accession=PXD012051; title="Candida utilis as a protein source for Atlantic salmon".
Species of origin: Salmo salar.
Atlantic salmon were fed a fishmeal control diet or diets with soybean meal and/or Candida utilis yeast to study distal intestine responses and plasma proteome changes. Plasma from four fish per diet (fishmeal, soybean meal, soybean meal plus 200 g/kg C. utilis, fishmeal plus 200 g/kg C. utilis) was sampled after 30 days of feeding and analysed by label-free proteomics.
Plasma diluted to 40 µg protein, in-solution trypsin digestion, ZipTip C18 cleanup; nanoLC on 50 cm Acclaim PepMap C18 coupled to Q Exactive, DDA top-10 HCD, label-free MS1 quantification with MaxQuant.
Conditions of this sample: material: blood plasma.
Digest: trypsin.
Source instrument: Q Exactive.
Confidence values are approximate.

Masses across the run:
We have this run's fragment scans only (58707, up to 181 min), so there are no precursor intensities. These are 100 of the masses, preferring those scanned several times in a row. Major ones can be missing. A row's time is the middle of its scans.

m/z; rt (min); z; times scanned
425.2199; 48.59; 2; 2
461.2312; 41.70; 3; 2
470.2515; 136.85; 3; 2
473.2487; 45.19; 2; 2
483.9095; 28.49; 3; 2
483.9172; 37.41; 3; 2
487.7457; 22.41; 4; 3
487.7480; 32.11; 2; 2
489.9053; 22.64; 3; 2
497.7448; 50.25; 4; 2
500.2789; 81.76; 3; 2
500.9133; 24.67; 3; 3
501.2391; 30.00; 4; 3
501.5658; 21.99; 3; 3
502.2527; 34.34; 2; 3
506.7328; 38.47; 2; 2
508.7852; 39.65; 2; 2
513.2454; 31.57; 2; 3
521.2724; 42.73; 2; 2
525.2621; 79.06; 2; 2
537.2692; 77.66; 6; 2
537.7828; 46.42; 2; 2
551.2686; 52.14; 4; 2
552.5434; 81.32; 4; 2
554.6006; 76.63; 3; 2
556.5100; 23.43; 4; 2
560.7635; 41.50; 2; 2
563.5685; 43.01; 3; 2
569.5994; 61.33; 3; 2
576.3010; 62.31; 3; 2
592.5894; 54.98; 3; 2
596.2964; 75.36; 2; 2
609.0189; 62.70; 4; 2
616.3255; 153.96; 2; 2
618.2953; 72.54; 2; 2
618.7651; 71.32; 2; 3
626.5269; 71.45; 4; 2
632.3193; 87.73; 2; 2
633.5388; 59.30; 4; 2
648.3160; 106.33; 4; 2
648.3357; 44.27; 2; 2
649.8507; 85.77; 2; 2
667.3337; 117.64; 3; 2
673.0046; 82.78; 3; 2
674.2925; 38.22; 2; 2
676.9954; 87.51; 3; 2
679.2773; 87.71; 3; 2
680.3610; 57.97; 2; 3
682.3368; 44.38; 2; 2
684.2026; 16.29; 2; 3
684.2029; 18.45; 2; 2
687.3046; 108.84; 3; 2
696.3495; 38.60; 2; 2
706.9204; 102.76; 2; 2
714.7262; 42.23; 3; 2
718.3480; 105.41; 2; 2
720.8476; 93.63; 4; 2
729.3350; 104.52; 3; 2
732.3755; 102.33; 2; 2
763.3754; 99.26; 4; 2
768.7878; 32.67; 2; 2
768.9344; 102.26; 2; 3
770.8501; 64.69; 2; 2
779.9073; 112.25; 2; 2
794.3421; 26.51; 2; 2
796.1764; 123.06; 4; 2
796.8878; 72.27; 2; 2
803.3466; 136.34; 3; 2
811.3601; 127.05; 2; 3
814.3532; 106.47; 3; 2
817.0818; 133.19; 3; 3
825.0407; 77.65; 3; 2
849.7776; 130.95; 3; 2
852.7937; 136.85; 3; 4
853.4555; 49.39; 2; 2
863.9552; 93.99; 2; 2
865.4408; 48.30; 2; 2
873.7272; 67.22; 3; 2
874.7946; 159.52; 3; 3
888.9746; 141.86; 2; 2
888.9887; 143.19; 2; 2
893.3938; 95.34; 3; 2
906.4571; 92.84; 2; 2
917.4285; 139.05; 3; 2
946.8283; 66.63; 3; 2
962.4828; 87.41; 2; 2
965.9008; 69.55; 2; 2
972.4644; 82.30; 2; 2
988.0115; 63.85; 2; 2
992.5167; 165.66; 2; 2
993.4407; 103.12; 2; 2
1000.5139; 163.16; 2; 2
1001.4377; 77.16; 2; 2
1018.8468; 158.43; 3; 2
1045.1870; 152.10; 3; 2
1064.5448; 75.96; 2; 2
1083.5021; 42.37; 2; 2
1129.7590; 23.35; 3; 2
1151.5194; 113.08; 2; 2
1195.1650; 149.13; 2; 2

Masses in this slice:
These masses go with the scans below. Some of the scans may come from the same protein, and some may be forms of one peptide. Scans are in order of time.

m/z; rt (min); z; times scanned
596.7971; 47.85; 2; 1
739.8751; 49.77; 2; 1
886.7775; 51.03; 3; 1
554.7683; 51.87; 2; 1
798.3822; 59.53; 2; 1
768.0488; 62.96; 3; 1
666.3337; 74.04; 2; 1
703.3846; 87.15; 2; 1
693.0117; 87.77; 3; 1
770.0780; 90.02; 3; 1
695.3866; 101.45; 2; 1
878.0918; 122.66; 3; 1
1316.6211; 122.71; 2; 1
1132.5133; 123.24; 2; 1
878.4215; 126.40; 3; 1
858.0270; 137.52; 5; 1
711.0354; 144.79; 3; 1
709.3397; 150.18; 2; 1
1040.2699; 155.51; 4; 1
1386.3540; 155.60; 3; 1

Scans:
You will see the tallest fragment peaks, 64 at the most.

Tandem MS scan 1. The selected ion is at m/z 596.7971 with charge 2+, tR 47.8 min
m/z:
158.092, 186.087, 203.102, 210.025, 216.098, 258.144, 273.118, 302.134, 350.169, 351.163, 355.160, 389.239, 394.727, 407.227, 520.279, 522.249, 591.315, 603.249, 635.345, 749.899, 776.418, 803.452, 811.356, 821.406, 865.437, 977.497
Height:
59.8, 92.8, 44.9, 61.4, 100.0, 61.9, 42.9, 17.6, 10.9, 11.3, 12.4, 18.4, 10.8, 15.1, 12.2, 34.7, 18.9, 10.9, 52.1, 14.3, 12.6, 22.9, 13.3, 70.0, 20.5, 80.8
Peptide matches: {"SQGVTEAMLEK": "confident, 99%"}
Peak annotations: y3 +LEK at 389.239; y4 +M at 520.279; y5 +A at 591.315; y7 +TE at 821.406; y9 +GV at 977.497; b2 +SQ at 216.098; b3 +G at 273.118; y2-H2O at 258.144; b4-NH3 at 355.160; int QG-CO at 158.092; int QG at 186.087; int TEA at 302.134

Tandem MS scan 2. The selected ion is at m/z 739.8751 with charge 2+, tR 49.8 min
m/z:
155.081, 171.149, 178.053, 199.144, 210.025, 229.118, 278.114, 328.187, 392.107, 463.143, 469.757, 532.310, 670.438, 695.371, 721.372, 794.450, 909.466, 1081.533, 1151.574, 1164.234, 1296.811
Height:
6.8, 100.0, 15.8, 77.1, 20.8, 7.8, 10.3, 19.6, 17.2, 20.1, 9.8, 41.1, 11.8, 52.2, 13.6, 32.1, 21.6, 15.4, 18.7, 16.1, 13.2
Peptide matches: {"VVEAGNDVYGNTIK": "probable, 90%"}
Peak annotations: y5 at 532.310; y6 +Y at 695.371; y7 +V at 794.450; y8 +D at 909.466; y11 +AGN at 1151.574; b2 +VV at 199.144; b3 +E at 328.187; a2 at 171.149; int VE at 229.118

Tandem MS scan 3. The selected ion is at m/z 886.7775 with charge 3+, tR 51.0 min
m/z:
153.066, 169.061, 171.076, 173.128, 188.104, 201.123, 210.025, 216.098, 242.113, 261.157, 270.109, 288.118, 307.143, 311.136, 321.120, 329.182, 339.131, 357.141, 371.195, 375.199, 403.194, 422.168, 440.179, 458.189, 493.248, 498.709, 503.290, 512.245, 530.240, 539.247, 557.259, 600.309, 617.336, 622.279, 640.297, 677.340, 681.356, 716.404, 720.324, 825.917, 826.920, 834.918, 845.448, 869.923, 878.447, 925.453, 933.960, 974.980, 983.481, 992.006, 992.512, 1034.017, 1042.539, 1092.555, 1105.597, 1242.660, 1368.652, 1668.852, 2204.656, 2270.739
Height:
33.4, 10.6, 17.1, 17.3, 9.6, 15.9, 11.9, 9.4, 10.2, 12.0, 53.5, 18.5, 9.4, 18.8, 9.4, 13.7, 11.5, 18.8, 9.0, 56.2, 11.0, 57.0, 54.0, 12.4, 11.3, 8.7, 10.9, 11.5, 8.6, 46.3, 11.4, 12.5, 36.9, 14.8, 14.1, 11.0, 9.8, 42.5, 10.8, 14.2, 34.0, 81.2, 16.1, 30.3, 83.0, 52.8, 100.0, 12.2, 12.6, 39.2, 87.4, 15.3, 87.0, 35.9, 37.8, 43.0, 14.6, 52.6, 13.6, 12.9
Peptide matches: {"EGTSTVTVQSPSGGQHLFEVNKNNK": "confident, 99%"}
Peak annotations: y2 +NK at 261.157; y3 +N at 375.199; y3++ at 188.104; y4 +K at 503.290; y5 +N at 617.336; y6 +V at 716.404; y7 +E at 845.448; y8 +F at 992.512; y9 +L at 1105.597; y10 +H at 1242.660; y15 at 1668.852; y15++ at 834.918; y16++ +S at 878.447; y18++ +VQ at 992.006; y19++ +T at 1042.539; b3 +EGT at 288.118; y5-NH3 at 600.309; y11-NH3++ at 677.340; y15-H2O++ at 825.917; y16-NH3++ at 869.923; y17-NH3++ at 933.960; y18-NH3++ at 983.481; y19-NH3++ at 1034.017; b2-H2O at 169.061; b3-H2O at 270.109; b4-H2O at 357.141; b5-H2O at 458.189; b6-H2O at 557.259; int TV-CO at 173.128; int TV at 201.123; int QS at 216.098; int PSG at 242.113; int TVQ at 329.182

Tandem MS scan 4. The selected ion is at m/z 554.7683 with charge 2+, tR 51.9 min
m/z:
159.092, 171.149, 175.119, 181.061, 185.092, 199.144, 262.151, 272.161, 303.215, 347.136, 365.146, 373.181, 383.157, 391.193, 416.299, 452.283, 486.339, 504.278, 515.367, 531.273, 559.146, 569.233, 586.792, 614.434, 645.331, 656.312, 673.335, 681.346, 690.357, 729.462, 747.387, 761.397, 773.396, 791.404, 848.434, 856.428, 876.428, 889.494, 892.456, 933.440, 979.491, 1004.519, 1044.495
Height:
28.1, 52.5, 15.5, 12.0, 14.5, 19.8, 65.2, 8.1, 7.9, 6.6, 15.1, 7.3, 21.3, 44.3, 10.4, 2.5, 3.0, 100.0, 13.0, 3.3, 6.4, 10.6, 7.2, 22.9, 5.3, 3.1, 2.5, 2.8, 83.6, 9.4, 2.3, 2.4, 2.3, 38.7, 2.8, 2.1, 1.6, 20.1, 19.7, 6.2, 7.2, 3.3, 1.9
Peptide matches: {"ESTTWLESR": "confident, 99%"}
Peak annotations: y1 +R at 175.119; y2 +S at 262.151; y3 +E at 391.193; y4 +L at 504.278; y5 +W at 690.357; y6 +T at 791.404; y7 +T at 892.456; y8 +S at 979.491; y3-H2O at 373.181; y5-NH3 at 673.335; y6-H2O at 773.396; imm W at 159.092
Another precursor seems to contribute: VVTAVEGDC[Carbamidomethyl]DVVLRK, 3+, precursor 553.96. Ions: b2 at 199.144; y2 at 303.215; y3 at 416.299; y4 at 515.367; y5 at 614.434; y6 at 729.462; y7 at 889.494; y8 at 1004.519

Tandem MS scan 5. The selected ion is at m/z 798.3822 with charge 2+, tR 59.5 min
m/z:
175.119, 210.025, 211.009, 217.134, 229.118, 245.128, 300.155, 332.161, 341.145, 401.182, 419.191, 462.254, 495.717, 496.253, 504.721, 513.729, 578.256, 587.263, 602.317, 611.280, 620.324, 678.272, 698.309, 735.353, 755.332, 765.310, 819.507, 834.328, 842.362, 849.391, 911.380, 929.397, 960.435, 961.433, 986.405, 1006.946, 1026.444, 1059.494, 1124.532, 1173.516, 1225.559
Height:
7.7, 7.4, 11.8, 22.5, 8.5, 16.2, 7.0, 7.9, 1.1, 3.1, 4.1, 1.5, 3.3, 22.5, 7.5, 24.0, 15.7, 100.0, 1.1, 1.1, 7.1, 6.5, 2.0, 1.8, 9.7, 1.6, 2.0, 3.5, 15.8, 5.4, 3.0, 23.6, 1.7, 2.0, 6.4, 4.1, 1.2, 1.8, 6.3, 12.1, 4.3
Peptide matches: {"IDAATFQNDGTDVTK": "probable, 90%"}
Peak annotations: y4 at 462.254; y6 +GT at 620.324; y7 +D at 735.353; y8 +N at 849.391; y10 +FQ at 1124.532; y11 +T at 1225.559; b2 +ID at 229.118; b3 +A at 300.155; y6-H2O at 602.317; y9-NH3 at 960.435; y9-NH3 isotope at 961.433

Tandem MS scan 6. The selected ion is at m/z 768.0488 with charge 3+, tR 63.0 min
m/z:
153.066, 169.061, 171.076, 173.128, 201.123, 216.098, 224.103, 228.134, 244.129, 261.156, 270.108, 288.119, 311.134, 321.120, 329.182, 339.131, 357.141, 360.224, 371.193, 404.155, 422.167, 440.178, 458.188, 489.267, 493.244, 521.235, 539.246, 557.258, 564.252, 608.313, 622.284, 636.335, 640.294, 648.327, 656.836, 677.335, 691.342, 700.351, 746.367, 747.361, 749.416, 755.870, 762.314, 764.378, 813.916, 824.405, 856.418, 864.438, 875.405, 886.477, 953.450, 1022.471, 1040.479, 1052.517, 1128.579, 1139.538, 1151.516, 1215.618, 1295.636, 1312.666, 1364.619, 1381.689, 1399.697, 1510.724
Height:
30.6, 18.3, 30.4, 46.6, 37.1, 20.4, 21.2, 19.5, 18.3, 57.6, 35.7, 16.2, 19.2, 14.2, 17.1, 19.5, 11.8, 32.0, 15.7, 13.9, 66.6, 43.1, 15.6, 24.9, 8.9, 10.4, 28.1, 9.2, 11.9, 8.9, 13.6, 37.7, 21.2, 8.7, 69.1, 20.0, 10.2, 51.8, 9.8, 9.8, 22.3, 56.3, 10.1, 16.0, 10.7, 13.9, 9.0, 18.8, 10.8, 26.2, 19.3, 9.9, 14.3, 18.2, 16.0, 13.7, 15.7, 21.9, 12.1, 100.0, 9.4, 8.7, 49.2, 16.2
Relative to scan 3, the neutral mass is about 356.19 Da lighter. The peaks in common include scan 3's b3 and y2. Moved by the same mass: that scan's y6 to 360.224 (y3 here), y7 to 489.267 (y4 here), y8 to 636.335 (y5 here), y9 to 749.416 (y6 here), y10 to 886.477 (y7 here).
Peptide matches: {"EGTSTVTVQSPSGGQHLFEVNK": "confident, 99%"}
Peak annotations: y2 +NK at 261.156; y3 +V at 360.224; y4 +E at 489.267; y5 +F at 636.335; y6 +L at 749.416; y7 +H at 886.477; y10 +GGQ at 1128.579; y11 +S at 1215.618; y11++ at 608.313; y12 +P at 1312.666; y12++ at 656.836; y13 +S at 1399.697; y13++ at 700.351; y14++ +Q at 764.378; y15++ +V at 813.916; y16++ +T at 864.438; b3 +EGT at 288.119; y2-NH3 at 244.129; y12-NH3 at 1295.636; y12-NH3++ at 648.327; y13-H2O at 1381.689; y13-H2O++ at 691.342; y14-NH3 at 1510.724; y14-NH3++ at 755.870; b2-H2O at 169.061; b3-H2O at 270.108; b4-H2O at 357.141; b5-H2O at 458.188; b6-H2O at 557.258; int TV-CO at 173.128; int TV at 201.123; int QS at 216.098; int VQ at 228.134; int TVQ at 329.182; int PSGGQH at 564.252

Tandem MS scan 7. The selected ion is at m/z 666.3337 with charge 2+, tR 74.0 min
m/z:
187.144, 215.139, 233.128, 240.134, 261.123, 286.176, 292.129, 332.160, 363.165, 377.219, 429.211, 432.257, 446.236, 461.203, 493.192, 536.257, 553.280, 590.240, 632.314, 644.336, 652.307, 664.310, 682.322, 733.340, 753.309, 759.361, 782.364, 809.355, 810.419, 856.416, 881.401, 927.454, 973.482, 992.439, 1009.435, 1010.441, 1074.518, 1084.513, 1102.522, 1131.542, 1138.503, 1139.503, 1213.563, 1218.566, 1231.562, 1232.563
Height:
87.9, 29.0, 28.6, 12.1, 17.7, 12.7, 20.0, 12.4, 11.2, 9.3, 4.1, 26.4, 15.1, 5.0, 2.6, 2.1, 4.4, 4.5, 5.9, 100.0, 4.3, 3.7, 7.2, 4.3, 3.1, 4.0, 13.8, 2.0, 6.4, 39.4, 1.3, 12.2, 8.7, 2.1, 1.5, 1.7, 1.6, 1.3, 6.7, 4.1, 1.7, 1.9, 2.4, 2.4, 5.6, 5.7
Peptide matches: {"LSGFAPDPDSLGR": "confident, 99%"}
Peak annotations: y4 at 432.257; y6 +PD at 644.336; y7 +D at 759.361; y8 +P at 856.416; y9 +A at 927.454; y10 +F at 1074.518; y11 +G at 1131.542; y12 +S at 1218.566; b3-H2O at 240.134; int SGF at 292.129; int SGFA at 363.165

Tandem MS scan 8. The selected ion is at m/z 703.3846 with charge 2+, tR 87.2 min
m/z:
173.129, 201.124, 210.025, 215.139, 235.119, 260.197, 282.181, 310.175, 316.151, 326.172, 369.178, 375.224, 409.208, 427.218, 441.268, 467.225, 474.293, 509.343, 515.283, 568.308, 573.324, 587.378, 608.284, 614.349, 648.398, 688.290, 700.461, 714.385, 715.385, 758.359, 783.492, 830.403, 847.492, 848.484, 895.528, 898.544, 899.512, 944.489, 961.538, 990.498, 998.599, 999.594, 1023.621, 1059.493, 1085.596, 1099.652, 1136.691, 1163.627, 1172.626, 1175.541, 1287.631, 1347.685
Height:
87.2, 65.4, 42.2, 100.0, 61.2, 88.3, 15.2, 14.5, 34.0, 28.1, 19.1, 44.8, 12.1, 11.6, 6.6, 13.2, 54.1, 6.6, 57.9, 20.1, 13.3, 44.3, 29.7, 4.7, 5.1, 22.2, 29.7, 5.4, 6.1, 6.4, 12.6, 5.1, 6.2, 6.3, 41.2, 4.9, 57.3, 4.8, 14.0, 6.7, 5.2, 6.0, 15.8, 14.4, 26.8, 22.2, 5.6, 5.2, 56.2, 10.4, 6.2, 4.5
Peptide matches: {"ELTTNM[Oxidation]IIVDLK": "possible, 50%", "ELTTNM[Oxidation]ILVDLK": "possible, 50%"}
Peak annotations (first sequence): y2 +LK at 260.197; y3 +D at 375.224; y4 +V at 474.293; y5 +I at 587.378; y6 +I at 700.461; y7 +M[Oxidation] at 847.492; y8 +N at 961.538; y10 +TT at 1163.627; y7-CH4SO at 783.492; b3-H2O at 326.172; b4-H2O at 427.218; a2 at 215.139; int IIVD at 441.268

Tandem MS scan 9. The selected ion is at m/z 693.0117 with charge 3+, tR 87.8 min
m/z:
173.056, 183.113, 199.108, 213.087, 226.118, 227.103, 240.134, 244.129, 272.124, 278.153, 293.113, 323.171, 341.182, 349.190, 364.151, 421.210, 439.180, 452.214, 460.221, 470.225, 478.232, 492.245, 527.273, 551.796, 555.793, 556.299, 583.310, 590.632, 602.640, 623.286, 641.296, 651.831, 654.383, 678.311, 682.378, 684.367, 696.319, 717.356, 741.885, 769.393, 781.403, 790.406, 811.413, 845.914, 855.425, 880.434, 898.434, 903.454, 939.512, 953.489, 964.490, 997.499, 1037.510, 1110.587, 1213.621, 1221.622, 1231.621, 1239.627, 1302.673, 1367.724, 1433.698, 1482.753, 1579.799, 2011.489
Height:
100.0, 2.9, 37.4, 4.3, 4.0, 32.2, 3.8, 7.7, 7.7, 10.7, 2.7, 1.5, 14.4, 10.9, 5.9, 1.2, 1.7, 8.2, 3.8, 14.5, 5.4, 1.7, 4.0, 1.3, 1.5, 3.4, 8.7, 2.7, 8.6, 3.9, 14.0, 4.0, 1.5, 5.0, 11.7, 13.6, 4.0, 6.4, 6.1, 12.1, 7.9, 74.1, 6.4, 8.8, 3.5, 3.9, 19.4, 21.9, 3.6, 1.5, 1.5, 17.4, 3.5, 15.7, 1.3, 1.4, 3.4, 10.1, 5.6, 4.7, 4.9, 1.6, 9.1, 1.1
Peptide matches: {"KDYSFITQTLQEERYR": "unlikely, 35%", "GDIGVDGNLGDPGPVGYRGMK at M+3": "unlikely, 10%"}
Peak annotations (first sequence): y6 at 880.434; b2 +KD at 244.129; b5 +YSF at 641.296; b7 +IT at 855.425; b8++ +Q at 492.245; b2-H2O at 226.118; b2-NH3 at 227.103; b5-H2O at 623.286

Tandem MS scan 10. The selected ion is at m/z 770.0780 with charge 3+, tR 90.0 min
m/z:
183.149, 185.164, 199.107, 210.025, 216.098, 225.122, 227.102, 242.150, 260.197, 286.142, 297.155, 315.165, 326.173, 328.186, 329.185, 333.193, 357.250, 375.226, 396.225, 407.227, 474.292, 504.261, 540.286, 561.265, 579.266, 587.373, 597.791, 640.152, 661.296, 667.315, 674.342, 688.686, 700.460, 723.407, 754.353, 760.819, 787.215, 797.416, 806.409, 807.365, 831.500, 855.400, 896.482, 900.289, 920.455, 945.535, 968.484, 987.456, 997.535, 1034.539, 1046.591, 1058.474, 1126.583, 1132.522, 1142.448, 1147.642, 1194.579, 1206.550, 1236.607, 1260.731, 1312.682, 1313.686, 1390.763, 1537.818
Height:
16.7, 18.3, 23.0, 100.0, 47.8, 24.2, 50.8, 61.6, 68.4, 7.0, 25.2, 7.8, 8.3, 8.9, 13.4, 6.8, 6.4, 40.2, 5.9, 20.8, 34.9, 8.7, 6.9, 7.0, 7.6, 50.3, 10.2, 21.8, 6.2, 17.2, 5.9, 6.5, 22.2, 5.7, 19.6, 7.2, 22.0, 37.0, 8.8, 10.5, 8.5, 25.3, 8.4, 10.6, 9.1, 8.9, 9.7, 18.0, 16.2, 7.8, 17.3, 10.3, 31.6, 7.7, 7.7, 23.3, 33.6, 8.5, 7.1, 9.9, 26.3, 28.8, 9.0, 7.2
Peptide matches: {"LQSQYNGKELTTNMIIVDLK": "confident, 99%"}
Peak annotations: y2 +LK at 260.197; y3 +D at 375.226; y4 +V at 474.292; y5 +I at 587.373; y6 +I at 700.460; y7 +M at 831.500; y8 +N at 945.535; y9 +T at 1046.591; y10 +T at 1147.642; y11 +L at 1260.731; b2 +LQ at 242.150; b3 +S at 329.185; b2-NH3 at 225.122; int GKE-H2O at 297.155; int GKE at 315.165; int IVD at 328.186

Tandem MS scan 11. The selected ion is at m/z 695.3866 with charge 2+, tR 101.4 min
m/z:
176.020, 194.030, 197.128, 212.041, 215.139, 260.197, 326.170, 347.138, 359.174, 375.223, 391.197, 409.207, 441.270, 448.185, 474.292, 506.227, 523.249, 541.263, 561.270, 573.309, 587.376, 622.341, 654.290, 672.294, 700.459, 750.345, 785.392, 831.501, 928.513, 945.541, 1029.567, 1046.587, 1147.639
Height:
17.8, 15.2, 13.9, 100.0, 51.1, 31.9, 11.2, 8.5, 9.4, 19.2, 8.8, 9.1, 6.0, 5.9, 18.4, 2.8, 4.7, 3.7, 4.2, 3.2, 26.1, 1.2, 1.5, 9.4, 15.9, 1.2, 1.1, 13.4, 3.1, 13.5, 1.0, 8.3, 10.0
Peptide matches: {"ELTTNMIIVDLK": "possible, 50%", "ELTTNMILVDLK": "possible, 50%"}
Peak annotations (first sequence): y2 +LK at 260.197; y3 +D at 375.223; y4 +V at 474.292; y5 +I at 587.376; y6 +I at 700.459; y7 +M at 831.501; y8 +N at 945.541; y9 +T at 1046.587; y10 +T at 1147.639; y8-NH3 at 928.513; y9-NH3 at 1029.567; b3-H2O at 326.170; b5-H2O at 541.263; b7-H2O at 785.392; a2 at 215.139; int TNM at 347.138; int NMI at 359.174; int IIVD at 441.270; int TTNM at 448.185

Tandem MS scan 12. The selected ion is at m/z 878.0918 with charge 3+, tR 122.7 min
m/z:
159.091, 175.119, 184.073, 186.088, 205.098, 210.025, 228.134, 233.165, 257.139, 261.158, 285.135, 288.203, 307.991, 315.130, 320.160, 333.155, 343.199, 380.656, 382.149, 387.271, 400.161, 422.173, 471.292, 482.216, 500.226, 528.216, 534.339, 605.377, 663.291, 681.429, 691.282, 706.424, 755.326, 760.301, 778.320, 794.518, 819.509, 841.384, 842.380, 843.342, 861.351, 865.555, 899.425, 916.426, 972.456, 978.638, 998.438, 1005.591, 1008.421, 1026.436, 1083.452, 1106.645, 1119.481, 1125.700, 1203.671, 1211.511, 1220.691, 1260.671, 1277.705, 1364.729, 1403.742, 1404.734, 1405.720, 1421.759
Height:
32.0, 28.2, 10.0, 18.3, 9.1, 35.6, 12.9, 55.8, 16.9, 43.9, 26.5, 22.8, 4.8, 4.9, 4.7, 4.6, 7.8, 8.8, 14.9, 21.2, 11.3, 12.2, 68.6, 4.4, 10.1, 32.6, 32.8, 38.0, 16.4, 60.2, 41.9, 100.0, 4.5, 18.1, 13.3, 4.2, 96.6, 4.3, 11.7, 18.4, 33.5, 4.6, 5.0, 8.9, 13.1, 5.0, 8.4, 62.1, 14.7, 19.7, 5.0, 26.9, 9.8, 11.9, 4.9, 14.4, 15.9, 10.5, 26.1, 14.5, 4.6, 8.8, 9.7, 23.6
Peptide matches: {"HFDGAYSTFGQGSGNTWLTAFVLR": "confident, 99%"}
Peak annotations: y1 +R at 175.119; y2 +L at 288.203; y3 +V at 387.271; y4 +F at 534.339; y5 +A at 605.377; y6 +T at 706.424; y7 +L at 819.509; y8 +W at 1005.591; y9 +T at 1106.645; y11 +GN at 1277.705; y12 +S at 1364.729; y13 +G at 1421.759; b2 +HF at 285.135; b3 +D at 400.161; b5 +GA at 528.216; b6 +Y at 691.282; b7 +S at 778.320; b9 +TF at 1026.436; b10 +G at 1083.452; b11 +Q at 1211.511; y11-NH3 at 1260.671; y13-H2O at 1403.742; y13-NH3 at 1404.734; b3-H2O at 382.149; b7-H2O at 760.301; b7-H2O++ at 380.656; b8-H2O at 861.351; b9-H2O at 1008.421; a2 at 257.139; a5 at 500.226; a6 at 663.291; a9 at 998.438; int GQ at 186.088; int FG at 205.098; int TAF at 320.160; int FGQ at 333.155; imm W at 159.091

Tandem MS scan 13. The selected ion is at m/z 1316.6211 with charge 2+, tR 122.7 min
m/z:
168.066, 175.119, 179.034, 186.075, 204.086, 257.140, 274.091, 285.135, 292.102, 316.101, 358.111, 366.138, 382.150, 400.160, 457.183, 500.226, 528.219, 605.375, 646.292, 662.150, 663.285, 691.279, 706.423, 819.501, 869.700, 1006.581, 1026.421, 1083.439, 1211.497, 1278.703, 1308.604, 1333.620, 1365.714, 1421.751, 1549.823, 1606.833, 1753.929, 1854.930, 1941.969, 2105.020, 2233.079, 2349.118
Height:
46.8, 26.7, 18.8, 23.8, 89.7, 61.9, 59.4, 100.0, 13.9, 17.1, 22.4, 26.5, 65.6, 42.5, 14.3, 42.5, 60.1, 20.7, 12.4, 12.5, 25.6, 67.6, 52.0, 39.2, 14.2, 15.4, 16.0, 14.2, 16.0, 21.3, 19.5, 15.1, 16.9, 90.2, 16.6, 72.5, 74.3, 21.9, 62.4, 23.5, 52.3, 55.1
Same neutral mass as scan 12, at another charge and at about the same time. The peaks in common include that scan's b9, b10, b11, y1, y5, y6, y7 and y13.
Peptide matches: {"HFDGAYSTFGQGSGNTWLTAFVLR": "probable, 90%"}
Peak annotations: y1 +R at 175.119; y5 at 605.375; y6 +T at 706.423; y7 +L at 819.501; y13 at 1421.751; y14 +Q at 1549.823; y15 +G at 1606.833; y16 +F at 1753.929; y17 +T at 1854.930; y18 +S at 1941.969; y19 +Y at 2105.020; y21 +GA at 2233.079; b2 +HF at 285.135; b3 +D at 400.160; b4 +G at 457.183; b5 +A at 528.219; b6 +Y at 691.279; b9 +STF at 1026.421; b10 +G at 1083.439; b11 +Q at 1211.497; b3-H2O at 382.150; a2 at 257.140; a5 at 500.226; a6 at 663.285

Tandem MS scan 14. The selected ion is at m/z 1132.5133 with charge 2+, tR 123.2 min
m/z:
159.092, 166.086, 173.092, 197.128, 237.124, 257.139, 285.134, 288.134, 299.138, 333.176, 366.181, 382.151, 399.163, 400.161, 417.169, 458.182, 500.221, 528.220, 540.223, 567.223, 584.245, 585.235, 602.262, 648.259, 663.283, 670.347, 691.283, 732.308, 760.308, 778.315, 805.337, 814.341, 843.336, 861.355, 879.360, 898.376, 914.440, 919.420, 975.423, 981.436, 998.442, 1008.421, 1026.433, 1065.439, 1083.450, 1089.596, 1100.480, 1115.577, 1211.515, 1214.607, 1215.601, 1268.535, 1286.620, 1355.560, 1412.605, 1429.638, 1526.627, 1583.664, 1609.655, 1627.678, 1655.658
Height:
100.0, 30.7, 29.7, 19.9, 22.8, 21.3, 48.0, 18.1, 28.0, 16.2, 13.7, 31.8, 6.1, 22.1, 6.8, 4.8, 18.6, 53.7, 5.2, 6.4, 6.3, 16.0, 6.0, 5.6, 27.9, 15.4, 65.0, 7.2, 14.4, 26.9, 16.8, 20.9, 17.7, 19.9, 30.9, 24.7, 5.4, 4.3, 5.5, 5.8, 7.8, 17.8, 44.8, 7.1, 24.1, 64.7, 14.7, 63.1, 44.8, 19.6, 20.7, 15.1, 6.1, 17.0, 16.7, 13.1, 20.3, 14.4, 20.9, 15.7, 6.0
Relative to scan 13, the neutral mass is about 368.22 Da lighter. Shared peaks include that scan's b2, b3, b5, b6, b9, b10 and b11.
Peptide matches: {"HFDGAYSTFGQGSGNTWLTAF": "probable, 90%"}
Peak annotations: y1 +F at 166.086; y2 +A at 237.124; b2 +HF at 285.134; b3 +D at 400.161; b5 +GA at 528.220; b6 +Y at 691.283; b7 +S at 778.315; b8 +T at 879.360; b9 +F at 1026.433; b10 +G at 1083.450; b11 +Q at 1211.515; b12 +G at 1268.535; b13 +S at 1355.560; b15 +GN at 1526.627; b16 +T at 1627.678; b16++ at 814.341; b3-H2O at 382.151; b7-H2O at 760.308; b8-H2O at 861.355; b9-H2O at 1008.421; b10-H2O at 1065.439; b16-H2O at 1609.655; b16-H2O++ at 805.337; b17-H2O++ at 898.376; a2 at 257.139; a5 at 500.221; a9 at 998.442; int TA at 173.092; int TW at 288.134; imm W at 159.092

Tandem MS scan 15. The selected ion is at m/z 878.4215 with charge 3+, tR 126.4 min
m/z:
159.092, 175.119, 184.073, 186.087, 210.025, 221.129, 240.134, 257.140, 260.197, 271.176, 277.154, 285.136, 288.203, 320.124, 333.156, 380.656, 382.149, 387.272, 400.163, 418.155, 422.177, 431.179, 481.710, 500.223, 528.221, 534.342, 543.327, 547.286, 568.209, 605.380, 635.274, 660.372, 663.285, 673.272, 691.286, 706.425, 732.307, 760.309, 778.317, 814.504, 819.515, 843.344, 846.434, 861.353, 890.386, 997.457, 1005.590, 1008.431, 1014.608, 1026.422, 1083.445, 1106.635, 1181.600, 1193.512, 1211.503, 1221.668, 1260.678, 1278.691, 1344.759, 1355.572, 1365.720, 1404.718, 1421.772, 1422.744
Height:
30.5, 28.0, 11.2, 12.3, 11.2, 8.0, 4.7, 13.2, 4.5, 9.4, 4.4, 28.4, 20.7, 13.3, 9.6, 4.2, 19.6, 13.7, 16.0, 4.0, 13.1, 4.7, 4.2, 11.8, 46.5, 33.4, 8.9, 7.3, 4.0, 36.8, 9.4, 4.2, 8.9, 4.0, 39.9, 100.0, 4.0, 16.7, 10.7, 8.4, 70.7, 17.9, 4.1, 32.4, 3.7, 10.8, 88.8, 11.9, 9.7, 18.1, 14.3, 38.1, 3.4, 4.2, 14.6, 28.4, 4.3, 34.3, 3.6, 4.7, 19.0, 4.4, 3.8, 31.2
Compared with scan 12, the neutral mass is about 0.99 Da heavier. Recurring here: that scan's y2, y3, y4, y5, y6, y7, y8 and y9. Moved by the same mass: scan 12's y11 to 1278.691, y12 to 1365.720, y13 to 1422.744.
Peptide matches: {"HFDGAYSTFGQGSGN[Deamidated]TWLTAFVLR": "confident, 99%"}
Peak annotations: y1 +R at 175.119; y2 +L at 288.203; y3 +V at 387.272; y4 +F at 534.342; y5 +A at 605.380; y6 +T at 706.425; y7 +L at 819.515; y8 +W at 1005.590; y9 +T at 1106.635; y10 +N[Deamidated] at 1221.668; y11 +G at 1278.691; y12 +S at 1365.720; y13 +G at 1422.744; b2 +HF at 285.136; b3 +D at 400.163; b5 +GA at 528.221; b6 +Y at 691.286; b7 +S at 778.317; b9 +TF at 1026.422; b10 +G at 1083.445; b11 +Q at 1211.503; b13 +GS at 1355.572; y2-NH3 at 271.176; y11-H2O at 1260.678; y13-H2O at 1404.718; b3-H2O at 382.149; b6-H2O at 673.272; b7-H2O at 760.309; b7-H2O++ at 380.656; b8-H2O at 861.353; b8-H2O++ at 431.179; b9-H2O at 1008.431; b11-H2O at 1193.512; a2 at 257.140; a5 at 500.223; int GQ at 186.087; int FDG at 320.124; int FGQ at 333.156; imm W at 159.092

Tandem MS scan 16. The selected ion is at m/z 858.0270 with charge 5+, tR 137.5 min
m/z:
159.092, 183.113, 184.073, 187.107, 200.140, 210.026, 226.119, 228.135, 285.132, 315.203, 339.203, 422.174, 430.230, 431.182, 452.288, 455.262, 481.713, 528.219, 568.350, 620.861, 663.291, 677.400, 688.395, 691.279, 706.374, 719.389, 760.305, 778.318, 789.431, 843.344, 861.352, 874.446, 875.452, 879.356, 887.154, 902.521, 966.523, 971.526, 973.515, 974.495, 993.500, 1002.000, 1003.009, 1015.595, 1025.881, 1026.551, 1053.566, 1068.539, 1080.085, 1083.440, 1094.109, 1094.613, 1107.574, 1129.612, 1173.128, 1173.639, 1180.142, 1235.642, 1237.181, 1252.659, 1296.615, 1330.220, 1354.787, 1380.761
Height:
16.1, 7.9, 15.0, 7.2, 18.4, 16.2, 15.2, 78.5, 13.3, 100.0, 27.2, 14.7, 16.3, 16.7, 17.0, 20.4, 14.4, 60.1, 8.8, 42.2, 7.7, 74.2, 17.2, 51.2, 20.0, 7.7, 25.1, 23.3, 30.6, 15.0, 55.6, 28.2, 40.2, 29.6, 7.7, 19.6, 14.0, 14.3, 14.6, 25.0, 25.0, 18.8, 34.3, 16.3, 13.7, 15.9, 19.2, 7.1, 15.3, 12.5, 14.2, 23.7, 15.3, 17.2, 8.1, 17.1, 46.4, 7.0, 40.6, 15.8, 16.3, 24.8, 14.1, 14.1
Peptide matches: {"HFDGAYSTFGQGSGNTWLTAFVLRSFGKAQSFIYIDPAK at M+1": "unlikely, 35%", "HFDGAYSTFGQGSGN[Deamidated]TWLTAFVLRSFGKAQSFIYIDPAK": "unlikely, 30%", "HFDGAYSTFGQ[Deamidated]GSGNTWLTAFVLRSFGKAQSFIYIDPAK": "unlikely, 5%", "HFDGAYSTFGQGSGNTWLTAFVLR[Deamidated]SFGKAQSFIYIDPAK": "unlikely, 5%"}
Peak annotations (first sequence): y3 +PAK at 315.203; y4 +D at 430.230; y6 +YI at 706.374; y8 +FI at 966.523; y9 +S at 1053.566; y11 +AQ at 1252.659; y12 +K at 1380.761; y13++ +G at 719.389; y19++ at 1094.109; y20++ +A at 1129.612; y21++ +T at 1180.142; b2 +HF at 285.132; b5 +DGA at 528.219; b6 +Y at 691.279; b7 +S at 778.318; b8 +T at 879.356; b10 +FG at 1083.440; y2-H2O at 200.140; y11-NH3 at 1235.642; b7-H2O at 760.305; b8-H2O at 861.352; b8-H2O++ at 431.182; a6 at 663.291; imm W at 159.092; y19++ isotope at 1094.613

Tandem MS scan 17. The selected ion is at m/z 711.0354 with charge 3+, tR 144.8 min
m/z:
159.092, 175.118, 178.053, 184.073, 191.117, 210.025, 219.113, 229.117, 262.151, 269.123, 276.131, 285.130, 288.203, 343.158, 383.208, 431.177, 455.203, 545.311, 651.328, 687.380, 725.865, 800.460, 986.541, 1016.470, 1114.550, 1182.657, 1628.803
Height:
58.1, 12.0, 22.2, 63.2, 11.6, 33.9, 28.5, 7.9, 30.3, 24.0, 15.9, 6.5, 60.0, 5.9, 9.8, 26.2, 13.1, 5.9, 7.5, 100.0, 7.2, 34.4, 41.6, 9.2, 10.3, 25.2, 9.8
Peptide matches: {"AFFQPGNWPVWLGINDLR at M+1": "probable, 85%"}
Peak annotations: y1 +R at 175.118; y2 +L at 288.203; y6 at 687.380; y7 +L at 800.460; y8 +W at 986.541; y10 +PV at 1182.657; b2 +AF at 219.113; a2 at 191.117; int DL at 229.117; int PGN at 269.123; int IND at 343.158; int WPV at 383.208; int PGNW at 455.203; int PGNWPV at 651.328; imm W at 159.092

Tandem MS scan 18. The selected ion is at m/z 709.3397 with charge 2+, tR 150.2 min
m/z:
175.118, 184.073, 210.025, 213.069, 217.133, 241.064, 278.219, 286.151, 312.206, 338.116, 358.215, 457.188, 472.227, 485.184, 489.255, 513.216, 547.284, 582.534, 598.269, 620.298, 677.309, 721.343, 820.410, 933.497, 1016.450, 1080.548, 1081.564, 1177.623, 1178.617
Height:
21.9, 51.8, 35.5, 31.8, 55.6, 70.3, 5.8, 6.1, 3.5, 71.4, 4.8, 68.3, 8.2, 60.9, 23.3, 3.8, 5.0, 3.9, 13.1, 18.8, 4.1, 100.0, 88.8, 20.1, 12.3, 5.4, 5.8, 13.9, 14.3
Peptide matches: {"C[Pyro-carbamidomethyl]PPFLVTMWQR": "likely, 75%"}
Peak annotations: y1 +R at 175.118; y3 +WQ at 489.255; y4 +M at 620.298; y5 +T at 721.343; y6 +V at 820.410; y7 +L at 933.497; y9 +PF at 1177.623; b2 +C[Pyro-carbamidomethyl]P at 241.064; b3 +P at 338.116; b4 +F at 485.184; b5 +L at 598.269; y2-NH3 at 286.151; y3-NH3 at 472.227; a2 at 213.069; a4 at 457.188; y9 isotope at 1178.617

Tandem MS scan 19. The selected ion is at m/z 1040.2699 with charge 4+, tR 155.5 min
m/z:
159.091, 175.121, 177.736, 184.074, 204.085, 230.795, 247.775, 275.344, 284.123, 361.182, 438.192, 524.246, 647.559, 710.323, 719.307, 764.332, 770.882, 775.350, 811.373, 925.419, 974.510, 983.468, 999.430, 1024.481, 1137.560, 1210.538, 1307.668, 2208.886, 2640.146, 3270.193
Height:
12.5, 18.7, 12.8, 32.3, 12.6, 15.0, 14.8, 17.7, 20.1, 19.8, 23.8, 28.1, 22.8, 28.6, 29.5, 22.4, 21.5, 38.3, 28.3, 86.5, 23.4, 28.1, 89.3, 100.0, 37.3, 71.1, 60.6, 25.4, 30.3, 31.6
Peptide matches: {"EDFHPMEIPADATLLGQVILGSSSGPGQGLLVNTWYGER at M+3": "likely, 75%", "EDFHPMEIPADATLLGQ[Deamidated]VILGSSSGPGQGLLVNTWYGER at M+2": "unlikely, 5%", "EDFHPMEIPADATLLGQVILGSSSGPGQ[Deamidated]GLLVNTWYGER at M+2": "unlikely, 5%"}
Peak annotations (first sequence): y1 +R at 175.121; y3 +GE at 361.182; y4 +Y at 524.246; y5 +W at 710.323; y6 +T at 811.373; y7 +N at 925.419; y8 +V at 1024.481; y9 +L at 1137.560; y11 +GL at 1307.668; b8 at 999.430; b14-H2O++ at 775.350; int PAD at 284.123; imm W at 159.091

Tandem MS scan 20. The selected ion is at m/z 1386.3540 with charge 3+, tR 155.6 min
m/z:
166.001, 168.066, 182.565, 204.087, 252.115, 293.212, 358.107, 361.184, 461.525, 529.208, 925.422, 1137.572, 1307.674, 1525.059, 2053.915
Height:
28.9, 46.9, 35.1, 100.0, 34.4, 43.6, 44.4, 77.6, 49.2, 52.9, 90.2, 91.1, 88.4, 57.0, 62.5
Peptide matches: {"EDFHPMEIPADATLLGQVILGSSSGPGQGLLVNTWYGER at M+2": "possible, 55%"}
Peak annotations: y3 +GER at 361.184; y7 at 925.422; y9 +LV at 1137.572; y11 +GL at 1307.674; b4 at 529.208

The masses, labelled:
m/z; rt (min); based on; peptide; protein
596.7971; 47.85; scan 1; SQGVTEAMLEK; col6a1
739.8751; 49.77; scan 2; VVEAGNDVYGNTIK; TIMP2
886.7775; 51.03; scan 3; EGTSTVTVQSPSGGQHLFEVNKNNK; Alpha-2-macroglobulin isoform X2 (A0ABM3FAW6)
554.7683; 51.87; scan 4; ESTTWLESR; Alpha-2-macroglobulin isoform X2 (A0ABM3FAW6)
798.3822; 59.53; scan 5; IDAATFQNDGTDVTK; col6a1
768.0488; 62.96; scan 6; EGTSTVTVQSPSGGQHLFEVNK; Alpha-2-macroglobulin isoform X2 (A0ABM3FAW6)
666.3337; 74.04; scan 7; LSGFAPDPDSLGR; Alpha-2-macroglobulin isoform X2 (A0ABM3FAW6)
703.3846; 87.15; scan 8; ELTTNM[Oxidation]IIVDLK (I or L uncertain); Alpha-2-macroglobulin isoform X2 (A0ABM3FAW6)
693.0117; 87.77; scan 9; KDYSFITQTLQEERYR (only a guess); -
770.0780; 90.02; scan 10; LQSQYNGKELTTNMIIVDLK; Alpha-2-macroglobulin isoform X2 (A0ABM3FAW6)
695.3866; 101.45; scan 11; ELTTNMIIVDLK (I or L uncertain); Alpha-2-macroglobulin isoform X2 (A0ABM3FAW6)
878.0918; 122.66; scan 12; HFDGAYSTFGQGSGNTWLTAFVLR; Alpha-2-macroglobulin isoform X2 (A0ABM3FAW6)
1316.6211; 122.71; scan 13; HFDGAYSTFGQGSGNTWLTAFVLR; Alpha-2-macroglobulin isoform X2 (A0ABM3FAW6)
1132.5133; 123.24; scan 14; HFDGAYSTFGQGSGNTWLTAF; Alpha-2-macroglobulin isoform X2 (A0ABM3FAW6)
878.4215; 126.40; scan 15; HFDGAYSTFGQGSGN[Deamidated]TWLTAFVLR; Alpha-2-macroglobulin isoform X2 (A0ABM3FAW6)
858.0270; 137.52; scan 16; HFDGAYSTFGQGSGNTWLTAFVLRSFGKAQSFIYIDPAK at M+1 (only a guess); Alpha-2-macroglobulin isoform X2 (A0ABM3FAW6), if the peptide is right
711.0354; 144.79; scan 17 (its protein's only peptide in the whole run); AFFQPGNWPVWLGINDLR at M+1; clec11a (rests on one peptide)
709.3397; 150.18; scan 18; C[Pyro-carbamidomethyl]PPFLVTMWQR (uncertain); Secreted protein (A0ABM3CPU3), if the peptide is right
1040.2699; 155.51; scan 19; EDFHPMEIPADATLLGQVILGSSSGPGQGLLVNTWYGER at M+3 (uncertain); EPD
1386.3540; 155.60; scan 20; EDFHPMEIPADATLLGQVILGSSSGPGQGLLVNTWYGER at M+2 (uncertain); EPD, if the peptide is right

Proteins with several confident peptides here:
- Scans 1 and 5: 2 peptides of Collagen alpha-1(VI) chain (col6a1, A0ABM3EGZ3). These scans cover residues 903-917 and 946-956 of its 1026 residues.
- Scans 3, 4, 6, 7, 8, 10, 11, 12, 13, 14 and 15: 8 peptides of Alpha-2-macroglobulin isoform X2 (LOC106612536, A0ABM3FAW6). These scans cover residues 1037-1060, 1078-1086, 1268-1292, 1359-1378 and 1380-1392 of its 1463 residues. Scan 16 may belong here too.